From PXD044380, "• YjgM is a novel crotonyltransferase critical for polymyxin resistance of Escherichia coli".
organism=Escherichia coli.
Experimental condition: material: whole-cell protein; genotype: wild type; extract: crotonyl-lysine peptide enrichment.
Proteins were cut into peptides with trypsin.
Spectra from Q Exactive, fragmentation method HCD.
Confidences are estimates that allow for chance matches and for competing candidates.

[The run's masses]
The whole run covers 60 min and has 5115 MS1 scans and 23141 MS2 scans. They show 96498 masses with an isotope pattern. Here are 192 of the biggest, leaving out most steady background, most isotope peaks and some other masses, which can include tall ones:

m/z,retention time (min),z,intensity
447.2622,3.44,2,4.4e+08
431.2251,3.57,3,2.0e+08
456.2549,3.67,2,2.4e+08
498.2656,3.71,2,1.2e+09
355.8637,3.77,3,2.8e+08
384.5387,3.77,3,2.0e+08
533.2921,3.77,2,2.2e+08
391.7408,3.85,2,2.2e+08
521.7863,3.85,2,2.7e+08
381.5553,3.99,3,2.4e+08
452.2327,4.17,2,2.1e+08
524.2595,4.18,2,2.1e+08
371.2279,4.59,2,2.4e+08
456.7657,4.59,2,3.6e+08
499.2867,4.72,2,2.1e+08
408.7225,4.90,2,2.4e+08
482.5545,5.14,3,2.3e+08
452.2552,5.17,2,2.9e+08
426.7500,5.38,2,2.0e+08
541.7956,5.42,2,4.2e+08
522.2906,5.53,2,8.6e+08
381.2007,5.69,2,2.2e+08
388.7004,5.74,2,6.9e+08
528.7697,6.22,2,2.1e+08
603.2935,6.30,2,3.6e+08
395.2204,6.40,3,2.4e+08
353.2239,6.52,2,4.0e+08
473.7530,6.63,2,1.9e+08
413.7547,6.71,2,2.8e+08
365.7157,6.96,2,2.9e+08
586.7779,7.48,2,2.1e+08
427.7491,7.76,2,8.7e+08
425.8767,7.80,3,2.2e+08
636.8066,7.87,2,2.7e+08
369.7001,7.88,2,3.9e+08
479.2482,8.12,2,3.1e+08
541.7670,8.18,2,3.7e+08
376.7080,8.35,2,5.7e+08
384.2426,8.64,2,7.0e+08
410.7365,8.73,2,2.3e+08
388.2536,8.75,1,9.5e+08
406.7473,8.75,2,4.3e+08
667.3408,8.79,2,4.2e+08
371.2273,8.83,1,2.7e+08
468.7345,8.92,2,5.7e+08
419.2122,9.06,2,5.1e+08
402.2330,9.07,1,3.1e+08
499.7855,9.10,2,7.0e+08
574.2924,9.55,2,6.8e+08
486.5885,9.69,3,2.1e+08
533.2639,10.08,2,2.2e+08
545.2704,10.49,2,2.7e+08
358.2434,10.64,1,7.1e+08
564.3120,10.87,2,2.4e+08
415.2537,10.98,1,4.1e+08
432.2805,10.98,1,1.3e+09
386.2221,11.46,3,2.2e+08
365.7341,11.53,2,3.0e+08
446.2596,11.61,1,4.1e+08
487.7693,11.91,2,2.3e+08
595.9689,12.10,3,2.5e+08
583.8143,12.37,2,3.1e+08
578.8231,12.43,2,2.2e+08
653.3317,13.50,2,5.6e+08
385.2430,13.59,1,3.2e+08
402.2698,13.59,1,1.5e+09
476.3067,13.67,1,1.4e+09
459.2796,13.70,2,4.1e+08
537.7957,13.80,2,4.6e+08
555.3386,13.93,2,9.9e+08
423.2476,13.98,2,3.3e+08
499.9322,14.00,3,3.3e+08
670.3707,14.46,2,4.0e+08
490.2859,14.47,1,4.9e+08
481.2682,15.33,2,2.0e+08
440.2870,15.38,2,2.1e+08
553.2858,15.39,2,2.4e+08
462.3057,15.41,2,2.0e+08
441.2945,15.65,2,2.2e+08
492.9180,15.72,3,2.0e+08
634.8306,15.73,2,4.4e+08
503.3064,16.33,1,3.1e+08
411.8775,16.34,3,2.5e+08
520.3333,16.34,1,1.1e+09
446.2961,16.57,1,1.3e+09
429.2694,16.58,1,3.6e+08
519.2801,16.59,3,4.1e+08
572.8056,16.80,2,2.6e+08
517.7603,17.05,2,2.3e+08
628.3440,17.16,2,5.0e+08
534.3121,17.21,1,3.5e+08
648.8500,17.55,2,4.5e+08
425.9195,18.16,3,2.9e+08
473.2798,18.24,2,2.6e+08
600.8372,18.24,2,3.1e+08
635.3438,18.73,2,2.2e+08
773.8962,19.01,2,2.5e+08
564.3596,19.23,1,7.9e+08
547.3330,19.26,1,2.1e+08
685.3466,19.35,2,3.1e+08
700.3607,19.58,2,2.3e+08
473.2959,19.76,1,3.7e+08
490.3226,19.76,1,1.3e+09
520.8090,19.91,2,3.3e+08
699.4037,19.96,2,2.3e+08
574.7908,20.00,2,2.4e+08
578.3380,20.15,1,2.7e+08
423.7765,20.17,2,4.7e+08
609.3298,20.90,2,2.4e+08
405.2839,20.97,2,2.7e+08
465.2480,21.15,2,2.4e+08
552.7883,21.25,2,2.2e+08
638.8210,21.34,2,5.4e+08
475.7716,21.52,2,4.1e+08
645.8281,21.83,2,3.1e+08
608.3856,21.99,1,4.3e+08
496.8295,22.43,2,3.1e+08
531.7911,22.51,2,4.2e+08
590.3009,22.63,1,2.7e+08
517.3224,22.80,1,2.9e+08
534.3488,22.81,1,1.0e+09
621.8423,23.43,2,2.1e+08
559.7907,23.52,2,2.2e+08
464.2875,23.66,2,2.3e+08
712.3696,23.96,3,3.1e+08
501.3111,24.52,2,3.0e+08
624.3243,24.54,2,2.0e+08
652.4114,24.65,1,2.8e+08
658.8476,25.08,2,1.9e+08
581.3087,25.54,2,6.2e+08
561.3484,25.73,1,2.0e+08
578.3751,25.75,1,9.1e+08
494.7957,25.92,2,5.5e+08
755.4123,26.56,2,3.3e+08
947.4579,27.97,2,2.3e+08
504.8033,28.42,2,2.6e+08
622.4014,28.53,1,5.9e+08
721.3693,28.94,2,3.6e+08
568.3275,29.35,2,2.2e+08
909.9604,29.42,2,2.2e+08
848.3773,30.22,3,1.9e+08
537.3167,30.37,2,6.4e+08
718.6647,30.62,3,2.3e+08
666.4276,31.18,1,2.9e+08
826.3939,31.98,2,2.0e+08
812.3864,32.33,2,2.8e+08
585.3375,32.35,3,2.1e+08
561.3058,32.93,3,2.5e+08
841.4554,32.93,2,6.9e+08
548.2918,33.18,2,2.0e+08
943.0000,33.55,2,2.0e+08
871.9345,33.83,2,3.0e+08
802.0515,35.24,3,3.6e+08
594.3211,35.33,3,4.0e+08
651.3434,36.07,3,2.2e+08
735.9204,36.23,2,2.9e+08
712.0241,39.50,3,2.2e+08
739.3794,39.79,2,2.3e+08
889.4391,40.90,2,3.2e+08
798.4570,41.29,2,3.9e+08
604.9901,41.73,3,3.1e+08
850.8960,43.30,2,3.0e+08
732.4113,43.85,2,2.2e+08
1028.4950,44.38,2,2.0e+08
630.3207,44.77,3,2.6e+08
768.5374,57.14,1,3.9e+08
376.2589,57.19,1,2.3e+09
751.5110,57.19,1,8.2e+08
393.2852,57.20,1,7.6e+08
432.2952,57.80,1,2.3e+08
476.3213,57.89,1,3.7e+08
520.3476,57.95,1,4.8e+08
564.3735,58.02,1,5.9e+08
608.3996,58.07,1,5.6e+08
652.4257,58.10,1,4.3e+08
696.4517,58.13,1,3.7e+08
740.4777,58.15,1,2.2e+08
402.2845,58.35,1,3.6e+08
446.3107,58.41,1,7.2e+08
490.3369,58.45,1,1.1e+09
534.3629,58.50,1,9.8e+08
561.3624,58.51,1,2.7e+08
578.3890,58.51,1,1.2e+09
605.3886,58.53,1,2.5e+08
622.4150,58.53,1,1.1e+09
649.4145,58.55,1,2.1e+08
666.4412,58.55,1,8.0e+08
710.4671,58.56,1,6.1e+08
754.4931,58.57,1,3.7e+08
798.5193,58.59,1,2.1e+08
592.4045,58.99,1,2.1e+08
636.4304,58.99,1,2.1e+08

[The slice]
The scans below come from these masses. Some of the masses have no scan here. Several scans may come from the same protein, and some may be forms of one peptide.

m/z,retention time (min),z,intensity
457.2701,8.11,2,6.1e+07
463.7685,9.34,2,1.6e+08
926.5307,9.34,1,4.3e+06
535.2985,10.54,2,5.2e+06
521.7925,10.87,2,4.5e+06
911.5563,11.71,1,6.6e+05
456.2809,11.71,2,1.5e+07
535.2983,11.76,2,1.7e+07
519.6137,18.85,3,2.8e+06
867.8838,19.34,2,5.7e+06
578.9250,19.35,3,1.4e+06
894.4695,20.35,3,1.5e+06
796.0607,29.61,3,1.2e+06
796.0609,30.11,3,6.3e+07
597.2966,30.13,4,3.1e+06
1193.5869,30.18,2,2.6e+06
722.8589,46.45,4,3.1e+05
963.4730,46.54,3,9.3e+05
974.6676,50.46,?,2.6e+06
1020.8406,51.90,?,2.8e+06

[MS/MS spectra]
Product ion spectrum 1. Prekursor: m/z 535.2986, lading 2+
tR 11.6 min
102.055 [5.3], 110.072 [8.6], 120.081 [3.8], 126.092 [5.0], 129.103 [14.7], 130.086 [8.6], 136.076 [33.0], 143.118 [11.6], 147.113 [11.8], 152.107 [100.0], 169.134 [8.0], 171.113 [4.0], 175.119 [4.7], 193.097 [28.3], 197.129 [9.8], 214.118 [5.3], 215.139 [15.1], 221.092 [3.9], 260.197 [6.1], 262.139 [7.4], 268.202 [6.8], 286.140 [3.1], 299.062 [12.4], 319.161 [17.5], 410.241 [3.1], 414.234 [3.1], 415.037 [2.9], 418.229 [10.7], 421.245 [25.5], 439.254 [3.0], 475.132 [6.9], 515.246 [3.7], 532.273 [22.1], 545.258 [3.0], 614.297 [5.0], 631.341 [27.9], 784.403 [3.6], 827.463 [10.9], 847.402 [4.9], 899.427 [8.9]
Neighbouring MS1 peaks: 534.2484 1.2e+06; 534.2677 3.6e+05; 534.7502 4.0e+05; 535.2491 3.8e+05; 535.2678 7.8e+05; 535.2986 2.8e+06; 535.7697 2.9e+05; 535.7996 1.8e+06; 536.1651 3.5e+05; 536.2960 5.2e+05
First choice: EIK[+68.0262]VNVGDK (about even, 50%); else ELK[+68.0262]VNVGDK (about even, 50%)
Matched peaks for the leading candidate: 102.055 -> a1, 129.103 -> y1-H2O, 130.086 -> y1-NH3, 147.113 -> y1, 215.139 -> a2, 262.139 -> y2, 319.161 -> y3, 410.241 -> K[+68.0262]VN internal, 414.234 -> y7++, 418.229 -> y4, 421.245 -> b3-H2O, 439.254 -> b3, 515.246 -> y5-NH3, 532.273 -> y5, 631.341 -> y6, 827.463 -> y7

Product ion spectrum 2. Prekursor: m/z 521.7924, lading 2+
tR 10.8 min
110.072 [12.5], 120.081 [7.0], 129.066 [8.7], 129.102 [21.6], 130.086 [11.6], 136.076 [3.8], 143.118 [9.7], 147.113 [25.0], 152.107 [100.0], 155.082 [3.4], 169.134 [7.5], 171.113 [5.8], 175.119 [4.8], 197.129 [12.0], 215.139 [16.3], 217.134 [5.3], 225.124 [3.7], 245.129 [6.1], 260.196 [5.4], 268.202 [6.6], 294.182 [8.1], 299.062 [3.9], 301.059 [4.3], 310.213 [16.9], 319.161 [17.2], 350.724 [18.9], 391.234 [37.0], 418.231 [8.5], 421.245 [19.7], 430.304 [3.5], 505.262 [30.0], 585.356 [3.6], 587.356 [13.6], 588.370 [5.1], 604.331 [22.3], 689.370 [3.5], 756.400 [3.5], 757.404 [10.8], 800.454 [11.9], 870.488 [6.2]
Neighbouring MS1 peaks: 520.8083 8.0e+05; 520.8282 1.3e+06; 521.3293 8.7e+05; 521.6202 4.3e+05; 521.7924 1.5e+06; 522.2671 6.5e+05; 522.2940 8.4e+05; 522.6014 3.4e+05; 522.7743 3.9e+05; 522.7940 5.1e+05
First choice: EIK[+68.0262]VSVGDK (almost certain, 99%)
Matched peaks: 129.102 -> y1-H2O, 130.086 -> y1-NH3, 147.113 -> y1, 215.139 -> a2, 225.124 -> b2-H2O, 319.161 -> y3, 418.231 -> y4, 421.245 -> b3-H2O, 505.262 -> y5, 604.331 -> y6, 800.454 -> y7

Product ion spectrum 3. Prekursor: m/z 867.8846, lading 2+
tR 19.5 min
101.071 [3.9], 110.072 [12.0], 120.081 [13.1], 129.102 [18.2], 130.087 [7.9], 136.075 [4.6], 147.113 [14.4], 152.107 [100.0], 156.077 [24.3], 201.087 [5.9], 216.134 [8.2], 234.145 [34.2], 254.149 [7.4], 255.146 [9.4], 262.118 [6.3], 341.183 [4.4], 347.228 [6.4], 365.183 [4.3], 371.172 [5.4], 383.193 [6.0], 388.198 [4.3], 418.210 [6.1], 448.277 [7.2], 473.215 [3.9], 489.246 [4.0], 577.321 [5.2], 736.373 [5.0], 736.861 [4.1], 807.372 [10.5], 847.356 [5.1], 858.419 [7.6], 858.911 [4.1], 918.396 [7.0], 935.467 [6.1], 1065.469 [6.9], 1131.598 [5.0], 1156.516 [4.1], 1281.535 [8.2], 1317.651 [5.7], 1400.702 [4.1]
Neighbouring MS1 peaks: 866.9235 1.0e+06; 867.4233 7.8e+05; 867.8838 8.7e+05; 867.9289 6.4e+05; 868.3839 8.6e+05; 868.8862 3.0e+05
First choice: AEGK[+68.0262]SEFAENDAYVH (highly likely, 90%)
Matched peaks: 110.072 -> Imm-H, 120.081 -> Imm-F, 136.075 -> Imm-Y, 156.077 -> y1, 201.087 -> b2, 255.146 -> y2, 341.183 -> GK[+68.0262]S internal, 365.183 -> EGK[+68.0262]-H2O internal, 383.193 -> EGK[+68.0262] internal, 418.210 -> y3, 489.246 -> y4, 847.356 -> y7, 918.396 -> y8, 1065.469 -> y9, 1281.535 -> y11

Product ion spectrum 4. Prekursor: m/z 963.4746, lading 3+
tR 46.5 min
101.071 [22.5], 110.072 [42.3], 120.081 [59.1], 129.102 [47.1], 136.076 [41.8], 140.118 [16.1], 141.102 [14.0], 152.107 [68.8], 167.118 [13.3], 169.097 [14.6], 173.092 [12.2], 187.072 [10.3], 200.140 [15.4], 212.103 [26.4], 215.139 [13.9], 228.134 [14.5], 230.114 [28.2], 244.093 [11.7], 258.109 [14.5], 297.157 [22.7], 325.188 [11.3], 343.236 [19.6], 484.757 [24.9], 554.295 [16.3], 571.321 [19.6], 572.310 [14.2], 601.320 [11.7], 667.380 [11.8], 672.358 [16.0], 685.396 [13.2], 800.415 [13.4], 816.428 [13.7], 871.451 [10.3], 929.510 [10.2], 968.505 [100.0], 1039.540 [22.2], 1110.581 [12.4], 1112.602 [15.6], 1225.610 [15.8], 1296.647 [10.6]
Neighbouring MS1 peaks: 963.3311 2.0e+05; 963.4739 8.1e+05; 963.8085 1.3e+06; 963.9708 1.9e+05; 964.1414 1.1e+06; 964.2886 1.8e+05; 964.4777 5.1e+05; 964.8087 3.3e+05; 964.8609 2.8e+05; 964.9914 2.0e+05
First choice: TQTGALIMIFDSADGAADAAPAQAEEK[+68.0262]K (almost certain, 99%)
Matched peaks: 101.071 -> Imm-Q, 120.081 -> Imm-F, 129.102 -> y1-H2O, 141.102 -> AP-CO internal, 169.097 -> AP internal, 187.072 -> AD internal, 212.103 -> b2-H2O, 230.114 -> b2, 244.093 -> ADG internal, 258.109 -> AAD internal, 297.157 -> PAQ internal, 343.236 -> y2, 484.757 -> y8++, 554.295 -> b6-H2O, 572.310 -> b6, 601.320 -> y4, 667.380 -> b7-H2O, 672.358 -> y5, 685.396 -> b7, 800.415 -> y6, 816.428 -> b8, 871.451 -> y7, 929.510 -> b9, 968.505 -> y8, 1039.540 -> y9, 1110.581 -> y10, 1225.610 -> y11, 1296.647 -> y12

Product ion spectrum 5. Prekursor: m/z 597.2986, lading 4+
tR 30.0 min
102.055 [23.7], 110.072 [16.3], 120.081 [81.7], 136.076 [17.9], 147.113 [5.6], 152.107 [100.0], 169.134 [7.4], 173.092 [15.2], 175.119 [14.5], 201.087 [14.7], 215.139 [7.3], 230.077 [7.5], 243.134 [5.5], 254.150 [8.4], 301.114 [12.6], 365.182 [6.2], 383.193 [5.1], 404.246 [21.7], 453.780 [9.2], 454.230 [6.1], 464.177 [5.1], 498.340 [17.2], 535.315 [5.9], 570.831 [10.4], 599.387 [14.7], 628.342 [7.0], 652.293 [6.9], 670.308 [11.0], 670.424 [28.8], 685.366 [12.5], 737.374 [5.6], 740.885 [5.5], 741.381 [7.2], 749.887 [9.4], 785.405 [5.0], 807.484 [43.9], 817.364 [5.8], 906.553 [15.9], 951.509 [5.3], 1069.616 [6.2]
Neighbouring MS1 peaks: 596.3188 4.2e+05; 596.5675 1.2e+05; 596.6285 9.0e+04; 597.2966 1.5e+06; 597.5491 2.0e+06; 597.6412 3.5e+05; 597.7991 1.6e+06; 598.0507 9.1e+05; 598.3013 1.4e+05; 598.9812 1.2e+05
Against scan 3, the neutral mass is about 651.41 Da heavier. Recurring here: that scan's b2. Shifted by that mass: that scan's y1 to 807.484 (y7 here), y2 to 906.553 (y8 here), y3 to 1069.616 (y9 here).
First choice: AEGK[+68.0262]SEFAENDAYVHATPLIR (almost certain, 99%)
Matched peaks: 102.055 -> Imm-E, 110.072 -> Imm-H, 120.081 -> Imm-F, 136.076 -> Imm-Y, 173.092 -> a2, 175.119 -> y1, 201.087 -> b2, 230.077 -> ND internal, 254.150 -> GK[+68.0262] internal, 301.114 -> NDA internal, 365.182 -> EGK[+68.0262]-H2O internal, 383.193 -> EGK[+68.0262] internal, 404.246 -> y7++, 453.780 -> y8++, 454.230 -> b4, 464.177 -> NDAY internal, 498.340 -> y4, 535.315 -> y9++, 570.831 -> y10++, 599.387 -> y5, 628.342 -> y11++, 652.293 -> b6-H2O, 670.308 -> b6, 670.424 -> y6, 685.366 -> y12++, 740.885 -> y13-H2O++, 741.381 -> y13-H2O++ isotope, 749.887 -> y13++, 785.405 -> y14++, 807.484 -> y7, 906.553 -> y8, 1069.616 -> y9

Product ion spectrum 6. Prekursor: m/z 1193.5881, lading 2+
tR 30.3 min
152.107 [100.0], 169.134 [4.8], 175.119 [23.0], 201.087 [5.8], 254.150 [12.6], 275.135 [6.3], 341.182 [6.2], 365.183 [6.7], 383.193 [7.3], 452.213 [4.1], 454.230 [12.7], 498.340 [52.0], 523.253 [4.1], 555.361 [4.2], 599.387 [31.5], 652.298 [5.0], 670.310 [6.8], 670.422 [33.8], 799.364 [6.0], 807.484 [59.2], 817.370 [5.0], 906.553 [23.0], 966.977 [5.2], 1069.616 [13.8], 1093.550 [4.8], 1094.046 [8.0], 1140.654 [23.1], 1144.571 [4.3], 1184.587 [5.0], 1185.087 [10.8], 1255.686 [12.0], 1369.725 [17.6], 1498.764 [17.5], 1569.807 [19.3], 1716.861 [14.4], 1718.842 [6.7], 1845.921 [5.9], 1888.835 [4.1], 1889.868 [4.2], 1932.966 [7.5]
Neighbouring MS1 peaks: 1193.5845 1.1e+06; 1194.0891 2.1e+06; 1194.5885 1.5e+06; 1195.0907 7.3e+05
The same neutral mass as scan 5, in a different charge state and at about the same time. The peaks in common include scan 5's b6, y1, y4, y5, y6, y7, y8 and y9.
First choice: AEGK[+68.0262]SEFAENDAYVHATPLIR (almost certain, 99%)
Matched peaks: 175.119 -> y1, 201.087 -> b2, 254.150 -> GK[+68.0262] internal, 341.182 -> GK[+68.0262]S internal, 365.183 -> EGK[+68.0262]-H2O internal, 383.193 -> EGK[+68.0262] internal, 454.230 -> b4, 498.340 -> y4, 523.253 -> b5-H2O, 599.387 -> y5, 652.298 -> b6-H2O, 670.310 -> b6, 670.422 -> y6, 799.364 -> b7-H2O, 807.484 -> y7, 817.370 -> b7, 906.553 -> y8, 966.977 -> y17++, 1069.616 -> y9, 1093.550 -> y19++, 1094.046 -> y19++ isotope, 1140.654 -> y10, 1184.587 -> precursor-H2O++, 1185.087 -> precursor-H2O++ isotope, 1255.686 -> y11, 1369.725 -> y12, 1498.764 -> y13, 1569.807 -> y14, 1716.861 -> y15, 1845.921 -> y16, 1888.835 -> b17

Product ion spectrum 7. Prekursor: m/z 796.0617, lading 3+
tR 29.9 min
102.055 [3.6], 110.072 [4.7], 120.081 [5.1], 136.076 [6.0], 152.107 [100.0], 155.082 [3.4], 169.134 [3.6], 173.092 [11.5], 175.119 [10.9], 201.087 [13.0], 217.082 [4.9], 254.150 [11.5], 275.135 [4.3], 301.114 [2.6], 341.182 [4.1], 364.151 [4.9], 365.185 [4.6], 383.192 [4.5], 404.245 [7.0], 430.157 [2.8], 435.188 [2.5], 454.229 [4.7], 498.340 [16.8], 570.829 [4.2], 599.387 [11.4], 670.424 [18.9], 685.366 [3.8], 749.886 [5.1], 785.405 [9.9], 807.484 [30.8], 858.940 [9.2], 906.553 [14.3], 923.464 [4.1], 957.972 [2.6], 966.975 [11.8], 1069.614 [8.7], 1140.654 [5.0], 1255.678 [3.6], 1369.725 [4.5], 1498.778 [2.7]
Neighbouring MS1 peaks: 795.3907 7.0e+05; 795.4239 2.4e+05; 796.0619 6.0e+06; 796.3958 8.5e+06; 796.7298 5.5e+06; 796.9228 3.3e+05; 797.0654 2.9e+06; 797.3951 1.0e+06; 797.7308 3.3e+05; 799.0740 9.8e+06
The same neutral mass as scan 6, at another charge and at about the same time. The peaks in common include scan 6's y7, y8, y9, y10, y11, y12, y13 and y17++.
First choice: AEGK[+68.0262]SEFAENDAYVHATPLIR (almost certain, 99%)
Matched peaks: 102.055 -> Imm-E, 110.072 -> Imm-H, 120.081 -> Imm-F, 136.076 -> Imm-Y, 173.092 -> a2, 175.119 -> y1, 201.087 -> b2, 217.082 -> SE internal, 254.150 -> GK[+68.0262] internal, 301.114 -> NDA internal, 341.182 -> GK[+68.0262]S internal, 364.151 -> SEF internal, 365.185 -> EGK[+68.0262]-H2O internal, 383.192 -> EGK[+68.0262] internal, 404.245 -> y7++, 430.157 -> AEND internal, 435.188 -> SEFA internal, 454.229 -> b4, 498.340 -> y4, 570.829 -> y10++, 599.387 -> y5, 670.424 -> y6, 685.366 -> y12++, 749.886 -> y13++, 785.405 -> y14++, 807.484 -> y7, 858.940 -> y15++, 906.553 -> y8, 923.464 -> y16++, 957.972 -> y17-H2O++, 966.975 -> y17++, 1069.614 -> y9, 1140.654 -> y10, 1255.678 -> y11, 1369.725 -> y12, 1498.778 -> y13

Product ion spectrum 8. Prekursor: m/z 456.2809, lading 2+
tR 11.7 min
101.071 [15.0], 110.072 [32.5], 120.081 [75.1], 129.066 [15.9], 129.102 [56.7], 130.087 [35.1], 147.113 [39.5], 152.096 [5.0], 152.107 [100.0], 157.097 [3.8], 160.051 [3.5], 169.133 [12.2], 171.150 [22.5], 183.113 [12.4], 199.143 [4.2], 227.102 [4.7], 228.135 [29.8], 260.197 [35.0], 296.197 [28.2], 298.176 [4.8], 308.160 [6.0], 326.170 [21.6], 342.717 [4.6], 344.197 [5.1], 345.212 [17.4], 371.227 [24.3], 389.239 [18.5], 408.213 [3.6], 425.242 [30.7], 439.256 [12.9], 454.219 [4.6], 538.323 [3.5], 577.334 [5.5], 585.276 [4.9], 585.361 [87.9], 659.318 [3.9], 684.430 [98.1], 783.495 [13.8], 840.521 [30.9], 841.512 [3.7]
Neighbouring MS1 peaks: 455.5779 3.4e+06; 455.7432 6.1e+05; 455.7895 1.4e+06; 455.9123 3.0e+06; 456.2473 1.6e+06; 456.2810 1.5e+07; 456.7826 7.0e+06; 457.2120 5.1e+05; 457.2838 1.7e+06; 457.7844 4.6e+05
First choice: AGVVK[+68.0262]ELK (highly likely, 90%)
Matched peaks: 101.071 -> a2, 129.066 -> b2, 129.102 -> y1-H2O, 130.087 -> y1-NH3, 147.113 -> y1, 157.097 -> GV internal, 171.150 -> VV-CO internal, 199.143 -> VV internal, 228.135 -> b3, 260.197 -> y2, 296.197 -> VK[+68.0262] internal, 298.176 -> K[+68.0262]E-CO internal, 308.160 -> K[+68.0262]E-H2O internal, 326.170 -> K[+68.0262]E internal, 342.717 -> y5++, 371.227 -> y3-H2O, 389.239 -> y3, 425.242 -> VK[+68.0262]E internal, 439.256 -> K[+68.0262]EL internal, 538.323 -> VK[+68.0262]EL internal, 585.361 -> y4, 684.430 -> y5, 783.495 -> y6, 840.521 -> y7

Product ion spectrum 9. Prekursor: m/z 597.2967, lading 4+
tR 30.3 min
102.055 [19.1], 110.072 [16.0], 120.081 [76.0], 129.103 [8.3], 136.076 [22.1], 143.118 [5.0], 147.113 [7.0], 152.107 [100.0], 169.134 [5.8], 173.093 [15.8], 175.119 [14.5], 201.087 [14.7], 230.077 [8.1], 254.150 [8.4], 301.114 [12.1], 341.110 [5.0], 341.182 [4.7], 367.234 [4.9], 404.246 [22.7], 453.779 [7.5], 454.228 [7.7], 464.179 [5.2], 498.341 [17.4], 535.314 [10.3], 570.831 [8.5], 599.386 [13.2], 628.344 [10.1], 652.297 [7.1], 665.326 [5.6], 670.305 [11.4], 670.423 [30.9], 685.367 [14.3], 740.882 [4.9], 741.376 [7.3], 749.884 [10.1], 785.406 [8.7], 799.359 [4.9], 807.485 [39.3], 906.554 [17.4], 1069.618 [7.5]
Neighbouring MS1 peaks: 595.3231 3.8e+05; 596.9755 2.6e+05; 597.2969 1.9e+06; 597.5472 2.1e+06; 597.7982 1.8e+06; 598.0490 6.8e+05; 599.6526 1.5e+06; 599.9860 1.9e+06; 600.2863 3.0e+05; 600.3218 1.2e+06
The same neutral mass as scan 6, in a different charge state and at about the same time. The peaks in common include scan 6's b6, y1, y4, y5, y6, y7, y8 and y9.
First choice: AEGK[+68.0262]SEFAENDAYVHATPLIR (almost certain, 99%)
Matched peaks: 102.055 -> Imm-E, 110.072 -> Imm-H, 120.081 -> Imm-F, 136.076 -> Imm-Y, 173.093 -> a2, 175.119 -> y1, 201.087 -> b2, 230.077 -> ND internal, 254.150 -> GK[+68.0262] internal, 301.114 -> NDA internal, 341.182 -> GK[+68.0262]S internal, 404.246 -> y7++, 453.779 -> y8++, 454.228 -> b4, 464.179 -> NDAY internal, 498.341 -> y4, 535.314 -> y9++, 570.831 -> y10++, 599.386 -> y5, 628.344 -> y11++, 652.297 -> b6-H2O, 670.305 -> b6, 670.423 -> y6, 685.367 -> y12++, 740.882 -> y13-H2O++, 741.376 -> y13-NH3++, 749.884 -> y13++, 785.406 -> y14++, 799.359 -> b7-H2O, 807.485 -> y7, 906.554 -> y8, 1069.618 -> y9

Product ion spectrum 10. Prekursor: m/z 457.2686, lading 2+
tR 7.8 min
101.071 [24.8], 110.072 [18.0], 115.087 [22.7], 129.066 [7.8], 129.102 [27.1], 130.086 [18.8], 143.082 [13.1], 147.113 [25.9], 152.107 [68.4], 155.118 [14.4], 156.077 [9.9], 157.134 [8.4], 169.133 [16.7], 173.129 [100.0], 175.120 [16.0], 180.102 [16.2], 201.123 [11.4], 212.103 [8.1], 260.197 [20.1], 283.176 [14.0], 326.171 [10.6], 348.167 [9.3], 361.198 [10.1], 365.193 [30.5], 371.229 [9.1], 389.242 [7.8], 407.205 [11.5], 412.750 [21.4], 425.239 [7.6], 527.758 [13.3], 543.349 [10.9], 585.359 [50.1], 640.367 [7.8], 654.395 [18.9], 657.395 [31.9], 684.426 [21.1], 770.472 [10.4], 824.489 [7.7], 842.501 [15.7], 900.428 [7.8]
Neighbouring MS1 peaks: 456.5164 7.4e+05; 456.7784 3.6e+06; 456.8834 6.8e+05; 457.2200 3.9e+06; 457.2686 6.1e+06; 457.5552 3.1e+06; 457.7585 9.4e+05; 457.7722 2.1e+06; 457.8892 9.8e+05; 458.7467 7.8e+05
First choice: AGTVK[+68.0262]EIK (highly likely, 90%)
Matched peaks: 101.071 -> a2, 129.066 -> b2, 129.102 -> y1-H2O, 130.086 -> y1-NH3, 147.113 -> y1, 212.103 -> b3-H2O, 260.197 -> y2, 371.229 -> y3-H2O, 389.242 -> y3, 412.750 -> y7-H2O++, 425.239 -> VK[+68.0262]E internal, 585.359 -> y4, 684.426 -> y5, 824.489 -> y7-H2O, 842.501 -> y7

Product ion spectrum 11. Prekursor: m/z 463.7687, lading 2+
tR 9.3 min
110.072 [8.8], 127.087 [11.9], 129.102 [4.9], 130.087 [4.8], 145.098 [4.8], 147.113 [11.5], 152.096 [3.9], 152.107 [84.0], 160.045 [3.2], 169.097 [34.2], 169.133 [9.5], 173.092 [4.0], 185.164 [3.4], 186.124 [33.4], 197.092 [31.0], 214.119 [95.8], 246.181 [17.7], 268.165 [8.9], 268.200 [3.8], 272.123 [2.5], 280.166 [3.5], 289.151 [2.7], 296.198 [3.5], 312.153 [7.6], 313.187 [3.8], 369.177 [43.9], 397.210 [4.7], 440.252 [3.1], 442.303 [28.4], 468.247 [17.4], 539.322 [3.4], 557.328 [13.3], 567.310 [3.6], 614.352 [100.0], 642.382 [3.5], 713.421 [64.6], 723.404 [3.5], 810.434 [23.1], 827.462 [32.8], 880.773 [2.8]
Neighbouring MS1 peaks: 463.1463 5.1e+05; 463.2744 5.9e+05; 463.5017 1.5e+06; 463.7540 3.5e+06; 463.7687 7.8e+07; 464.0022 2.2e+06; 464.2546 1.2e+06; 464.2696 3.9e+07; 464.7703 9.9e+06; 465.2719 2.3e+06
First choice: VNVGDK[+68.0262]VK (almost certain, 99%)
Matched peaks: 129.102 -> y1-H2O, 130.087 -> y1-NH3, 147.113 -> y1, 186.124 -> a2, 197.092 -> b2-NH3, 214.119 -> b2, 246.181 -> y2, 268.200 -> K[+68.0262]V-CO internal, 272.123 -> VGD internal, 296.198 -> K[+68.0262]V internal, 312.153 -> DK[+68.0262] internal, 313.187 -> b3, 369.177 -> GDK[+68.0262] internal, 442.303 -> y3, 468.247 -> VGDK[+68.0262] internal, 539.322 -> y4-H2O, 557.328 -> y4, 614.352 -> y5, 713.421 -> y6, 810.434 -> y7-NH3, 827.462 -> y7

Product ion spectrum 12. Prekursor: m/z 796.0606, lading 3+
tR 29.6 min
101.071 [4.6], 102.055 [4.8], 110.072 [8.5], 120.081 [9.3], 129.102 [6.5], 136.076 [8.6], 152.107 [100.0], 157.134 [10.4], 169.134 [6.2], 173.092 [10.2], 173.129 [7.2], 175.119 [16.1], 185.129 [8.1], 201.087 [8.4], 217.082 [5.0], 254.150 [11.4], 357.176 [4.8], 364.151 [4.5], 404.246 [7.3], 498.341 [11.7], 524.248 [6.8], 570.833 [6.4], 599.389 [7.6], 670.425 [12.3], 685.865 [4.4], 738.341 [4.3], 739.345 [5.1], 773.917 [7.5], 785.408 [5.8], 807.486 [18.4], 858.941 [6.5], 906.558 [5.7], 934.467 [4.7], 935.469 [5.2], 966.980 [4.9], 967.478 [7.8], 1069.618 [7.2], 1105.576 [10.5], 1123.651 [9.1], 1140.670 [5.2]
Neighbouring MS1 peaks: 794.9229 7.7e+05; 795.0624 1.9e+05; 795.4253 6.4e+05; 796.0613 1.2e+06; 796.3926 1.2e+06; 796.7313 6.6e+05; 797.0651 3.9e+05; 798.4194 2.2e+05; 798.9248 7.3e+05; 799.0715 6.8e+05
Same neutral mass as scan 6, at another charge. Shared peaks include scan 6's y1, y4, y5, y6, y7, y8, y9 and y17++.
First choice: AEGK[+68.0262]SEFAENDAYVHATPLIR (almost certain, 99%)
Matched peaks: 102.055 -> Imm-E, 110.072 -> Imm-H, 120.081 -> Imm-F, 136.076 -> Imm-Y, 173.092 -> a2, 175.119 -> y1, 201.087 -> b2, 217.082 -> SE internal, 254.150 -> GK[+68.0262] internal, 364.151 -> SEF internal, 404.246 -> y7++, 498.341 -> y4, 570.833 -> y10++, 599.389 -> y5, 670.425 -> y6, 785.408 -> y14++, 807.486 -> y7, 858.941 -> y15++, 906.558 -> y8, 966.980 -> y17++, 967.478 -> y17++ isotope, 1069.618 -> y9

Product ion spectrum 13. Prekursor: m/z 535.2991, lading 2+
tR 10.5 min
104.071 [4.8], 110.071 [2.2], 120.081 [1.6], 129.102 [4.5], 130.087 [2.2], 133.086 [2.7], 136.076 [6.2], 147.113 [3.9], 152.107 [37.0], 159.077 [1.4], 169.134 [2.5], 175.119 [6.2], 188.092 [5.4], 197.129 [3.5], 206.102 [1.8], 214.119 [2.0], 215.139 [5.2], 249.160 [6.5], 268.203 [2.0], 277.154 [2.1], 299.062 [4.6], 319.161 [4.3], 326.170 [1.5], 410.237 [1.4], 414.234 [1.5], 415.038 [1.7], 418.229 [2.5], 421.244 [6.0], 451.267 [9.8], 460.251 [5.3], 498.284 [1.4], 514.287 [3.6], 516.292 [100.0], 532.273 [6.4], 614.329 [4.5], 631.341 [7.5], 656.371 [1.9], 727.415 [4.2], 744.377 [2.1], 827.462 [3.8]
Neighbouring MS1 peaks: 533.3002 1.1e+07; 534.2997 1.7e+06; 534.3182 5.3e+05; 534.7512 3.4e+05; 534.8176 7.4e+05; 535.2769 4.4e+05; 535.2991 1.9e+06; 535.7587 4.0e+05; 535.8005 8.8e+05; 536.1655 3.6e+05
First choice: EIK[+68.0262]VNVGDK (about even, 50%); else ELK[+68.0262]VNVGDK (about even, 50%)
Matched peaks for the leading candidate: 129.102 -> y1-H2O, 130.087 -> y1-NH3, 147.113 -> y1, 215.139 -> a2, 319.161 -> y3, 414.234 -> y7++, 418.229 -> y4, 421.244 -> b3-H2O, 532.273 -> y5, 631.341 -> y6, 827.462 -> y7

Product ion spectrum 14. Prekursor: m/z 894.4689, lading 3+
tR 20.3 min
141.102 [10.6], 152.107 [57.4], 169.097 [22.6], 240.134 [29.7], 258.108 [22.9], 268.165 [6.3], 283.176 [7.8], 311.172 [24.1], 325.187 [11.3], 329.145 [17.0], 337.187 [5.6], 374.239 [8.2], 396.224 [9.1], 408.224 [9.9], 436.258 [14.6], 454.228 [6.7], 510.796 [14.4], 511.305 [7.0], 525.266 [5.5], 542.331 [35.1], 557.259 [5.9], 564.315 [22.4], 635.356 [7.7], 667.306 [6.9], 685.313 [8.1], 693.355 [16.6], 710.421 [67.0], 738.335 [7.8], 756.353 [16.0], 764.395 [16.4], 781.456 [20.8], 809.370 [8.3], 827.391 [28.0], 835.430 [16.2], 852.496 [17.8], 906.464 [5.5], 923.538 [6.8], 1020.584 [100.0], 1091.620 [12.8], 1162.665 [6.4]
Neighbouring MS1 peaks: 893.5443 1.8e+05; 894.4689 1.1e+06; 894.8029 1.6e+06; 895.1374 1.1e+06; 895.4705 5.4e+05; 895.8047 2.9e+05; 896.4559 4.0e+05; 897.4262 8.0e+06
First choice: EVAGEAGAAAPAAK[+68.0262]QEAAPAAAPAPAAGVK (about even, 40%)
Matched peaks: 141.102 -> AP-CO internal, 152.107 -> y3++, 169.097 -> AP internal, 240.134 -> AAP internal, 258.108 -> QE internal, 268.165 -> AK[+68.0262] internal, 311.172 -> AAAP internal, 325.187 -> K[+68.0262]Q internal, 329.145 -> QEA internal, 337.187 -> APAP internal, 374.239 -> y4, 396.224 -> AK[+68.0262]Q internal, 408.224 -> PAAAP internal, 436.258 -> PAAK[+68.0262] internal, 454.228 -> K[+68.0262]QE internal, 510.796 -> y12++, 525.266 -> AK[+68.0262]QE internal, 542.331 -> y6, 557.259 -> b6, 564.315 -> PAAK[+68.0262]Q internal, 667.306 -> b8-H2O, 685.313 -> b8, 693.355 -> PAAK[+68.0262]QE internal, 710.421 -> y8, 738.335 -> b9-H2O, 756.353 -> b9, 781.456 -> y9, 809.370 -> b10-H2O, 827.391 -> b10, 852.496 -> y10, 923.538 -> y11, 1020.584 -> y12, 1091.620 -> y13, 1162.665 -> y14

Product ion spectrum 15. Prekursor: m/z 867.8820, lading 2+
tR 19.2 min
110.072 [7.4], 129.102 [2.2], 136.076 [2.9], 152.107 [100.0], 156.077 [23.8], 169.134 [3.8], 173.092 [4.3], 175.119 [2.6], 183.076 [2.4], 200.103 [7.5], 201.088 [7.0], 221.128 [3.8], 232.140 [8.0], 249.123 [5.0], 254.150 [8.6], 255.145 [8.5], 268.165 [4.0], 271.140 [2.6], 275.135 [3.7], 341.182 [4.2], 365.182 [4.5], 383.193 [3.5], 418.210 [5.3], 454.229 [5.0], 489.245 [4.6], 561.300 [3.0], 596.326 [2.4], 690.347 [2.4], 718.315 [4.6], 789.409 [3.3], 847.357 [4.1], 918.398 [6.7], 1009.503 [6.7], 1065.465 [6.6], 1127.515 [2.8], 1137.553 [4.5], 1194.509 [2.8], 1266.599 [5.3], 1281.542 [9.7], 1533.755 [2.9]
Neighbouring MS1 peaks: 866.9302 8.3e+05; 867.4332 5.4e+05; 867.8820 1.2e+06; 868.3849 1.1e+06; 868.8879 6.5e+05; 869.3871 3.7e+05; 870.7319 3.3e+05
The same precursor as scan 3 and at about the same time. Recurring here: that scan's y1, y2, y3, y4, y7, y8, y9 and y11.
First choice: AEGK[+68.0262]SEFAENDAYVH (highly likely, 90%)
Matched peaks: 110.072 -> Imm-H, 136.076 -> Imm-Y, 156.077 -> y1, 173.092 -> a2, 183.076 -> b2-H2O, 201.088 -> b2, 255.145 -> y2, 341.182 -> GK[+68.0262]S internal, 365.182 -> EGK[+68.0262]-H2O internal, 383.193 -> EGK[+68.0262] internal, 418.210 -> y3, 454.229 -> b4, 489.245 -> y4, 718.315 -> y6, 847.357 -> y7, 918.398 -> y8, 1065.465 -> y9, 1194.509 -> y10, 1281.542 -> y11

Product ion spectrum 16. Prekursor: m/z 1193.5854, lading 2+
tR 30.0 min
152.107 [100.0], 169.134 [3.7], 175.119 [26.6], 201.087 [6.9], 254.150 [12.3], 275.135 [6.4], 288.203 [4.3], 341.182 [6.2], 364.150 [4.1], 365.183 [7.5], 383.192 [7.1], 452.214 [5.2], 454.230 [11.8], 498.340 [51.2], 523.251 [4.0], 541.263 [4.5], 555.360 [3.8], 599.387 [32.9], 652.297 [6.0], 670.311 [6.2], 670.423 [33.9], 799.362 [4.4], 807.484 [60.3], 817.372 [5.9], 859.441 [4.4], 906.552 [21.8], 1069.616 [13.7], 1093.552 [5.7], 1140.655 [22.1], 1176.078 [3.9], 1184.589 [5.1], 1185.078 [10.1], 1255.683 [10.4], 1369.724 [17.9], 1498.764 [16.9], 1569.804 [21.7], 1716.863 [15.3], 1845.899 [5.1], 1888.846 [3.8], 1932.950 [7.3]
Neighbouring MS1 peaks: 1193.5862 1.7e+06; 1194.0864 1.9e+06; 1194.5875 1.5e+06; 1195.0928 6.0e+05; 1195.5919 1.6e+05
Same neutral mass as scan 9, at another charge and at about the same time. The peaks in common include that scan's b6, y1, y4, y5, y6, y7, y8 and y9.
First choice: AEGK[+68.0262]SEFAENDAYVHATPLIR (almost certain, 99%)
Matched peaks: 175.119 -> y1, 201.087 -> b2, 254.150 -> GK[+68.0262] internal, 288.203 -> y2, 341.182 -> GK[+68.0262]S internal, 364.150 -> SEF internal, 365.183 -> EGK[+68.0262]-H2O internal, 383.192 -> EGK[+68.0262] internal, 454.230 -> b4, 498.340 -> y4, 523.251 -> b5-H2O, 541.263 -> b5, 599.387 -> y5, 652.297 -> b6-H2O, 670.311 -> b6, 670.423 -> y6, 799.362 -> b7-H2O, 807.484 -> y7, 817.372 -> b7, 906.552 -> y8, 1069.616 -> y9, 1093.552 -> y19++, 1140.655 -> y10, 1184.589 -> precursor-H2O++, 1185.078 -> precursor-NH3++, 1255.683 -> y11, 1369.724 -> y12, 1498.764 -> y13, 1569.804 -> y14, 1716.863 -> y15, 1845.899 -> y16, 1888.846 -> b17, 1932.950 -> y17

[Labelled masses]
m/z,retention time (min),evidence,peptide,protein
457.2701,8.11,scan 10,AGTVK[+68.0262]EIK,aceF
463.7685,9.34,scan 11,VNVGDK[+68.0262]VK,aceF
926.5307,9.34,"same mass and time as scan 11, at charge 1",VNVGDK[+68.0262]VK,aceF
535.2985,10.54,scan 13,EIK[+68.0262]VNVGDK (I or L uncertain),aceF
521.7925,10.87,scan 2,EIK[+68.0262]VSVGDK,aceF
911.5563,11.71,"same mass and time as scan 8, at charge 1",AGVVK[+68.0262]ELK,aceF
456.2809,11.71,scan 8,AGVVK[+68.0262]ELK,aceF
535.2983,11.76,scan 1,EIK[+68.0262]VNVGDK (I or L uncertain),aceF
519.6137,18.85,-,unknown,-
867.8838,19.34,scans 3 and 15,AEGK[+68.0262]SEFAENDAYVH,aceF
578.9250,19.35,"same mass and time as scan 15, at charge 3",AEGK[+68.0262]SEFAENDAYVH,aceF
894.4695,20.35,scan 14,EVAGEAGAAAPAAK[+68.0262]QEAAPAAAPAPAAGVK (only a guess),"aceF, if the peptide is right"
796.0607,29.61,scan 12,AEGK[+68.0262]SEFAENDAYVHATPLIR,aceF
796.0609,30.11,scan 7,AEGK[+68.0262]SEFAENDAYVHATPLIR,aceF
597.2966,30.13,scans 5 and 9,AEGK[+68.0262]SEFAENDAYVHATPLIR,aceF
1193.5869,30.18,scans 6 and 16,AEGK[+68.0262]SEFAENDAYVHATPLIR,aceF
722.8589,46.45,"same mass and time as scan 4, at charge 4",TQTGALIMIFDSADGAADAAPAQAEEK[+68.0262]K,aceF
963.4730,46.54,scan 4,TQTGALIMIFDSADGAADAAPAQAEEK[+68.0262]K,aceF
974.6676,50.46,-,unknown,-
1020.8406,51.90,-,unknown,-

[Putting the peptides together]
- Scans 1, 2, 3, 4, 5, 6, 7, 8, 9, 10, 11, 12, 13, 15 and 16: 8 peptides of Dihydrolipoyllysine-residue acetyltransferase component of pyruvate dehydrogenase complex (aceF, P06959). These scans cover residues 56-92, 154-167, 255-270 and 314-334 of its 630 residues. Scan 14 may belong here too.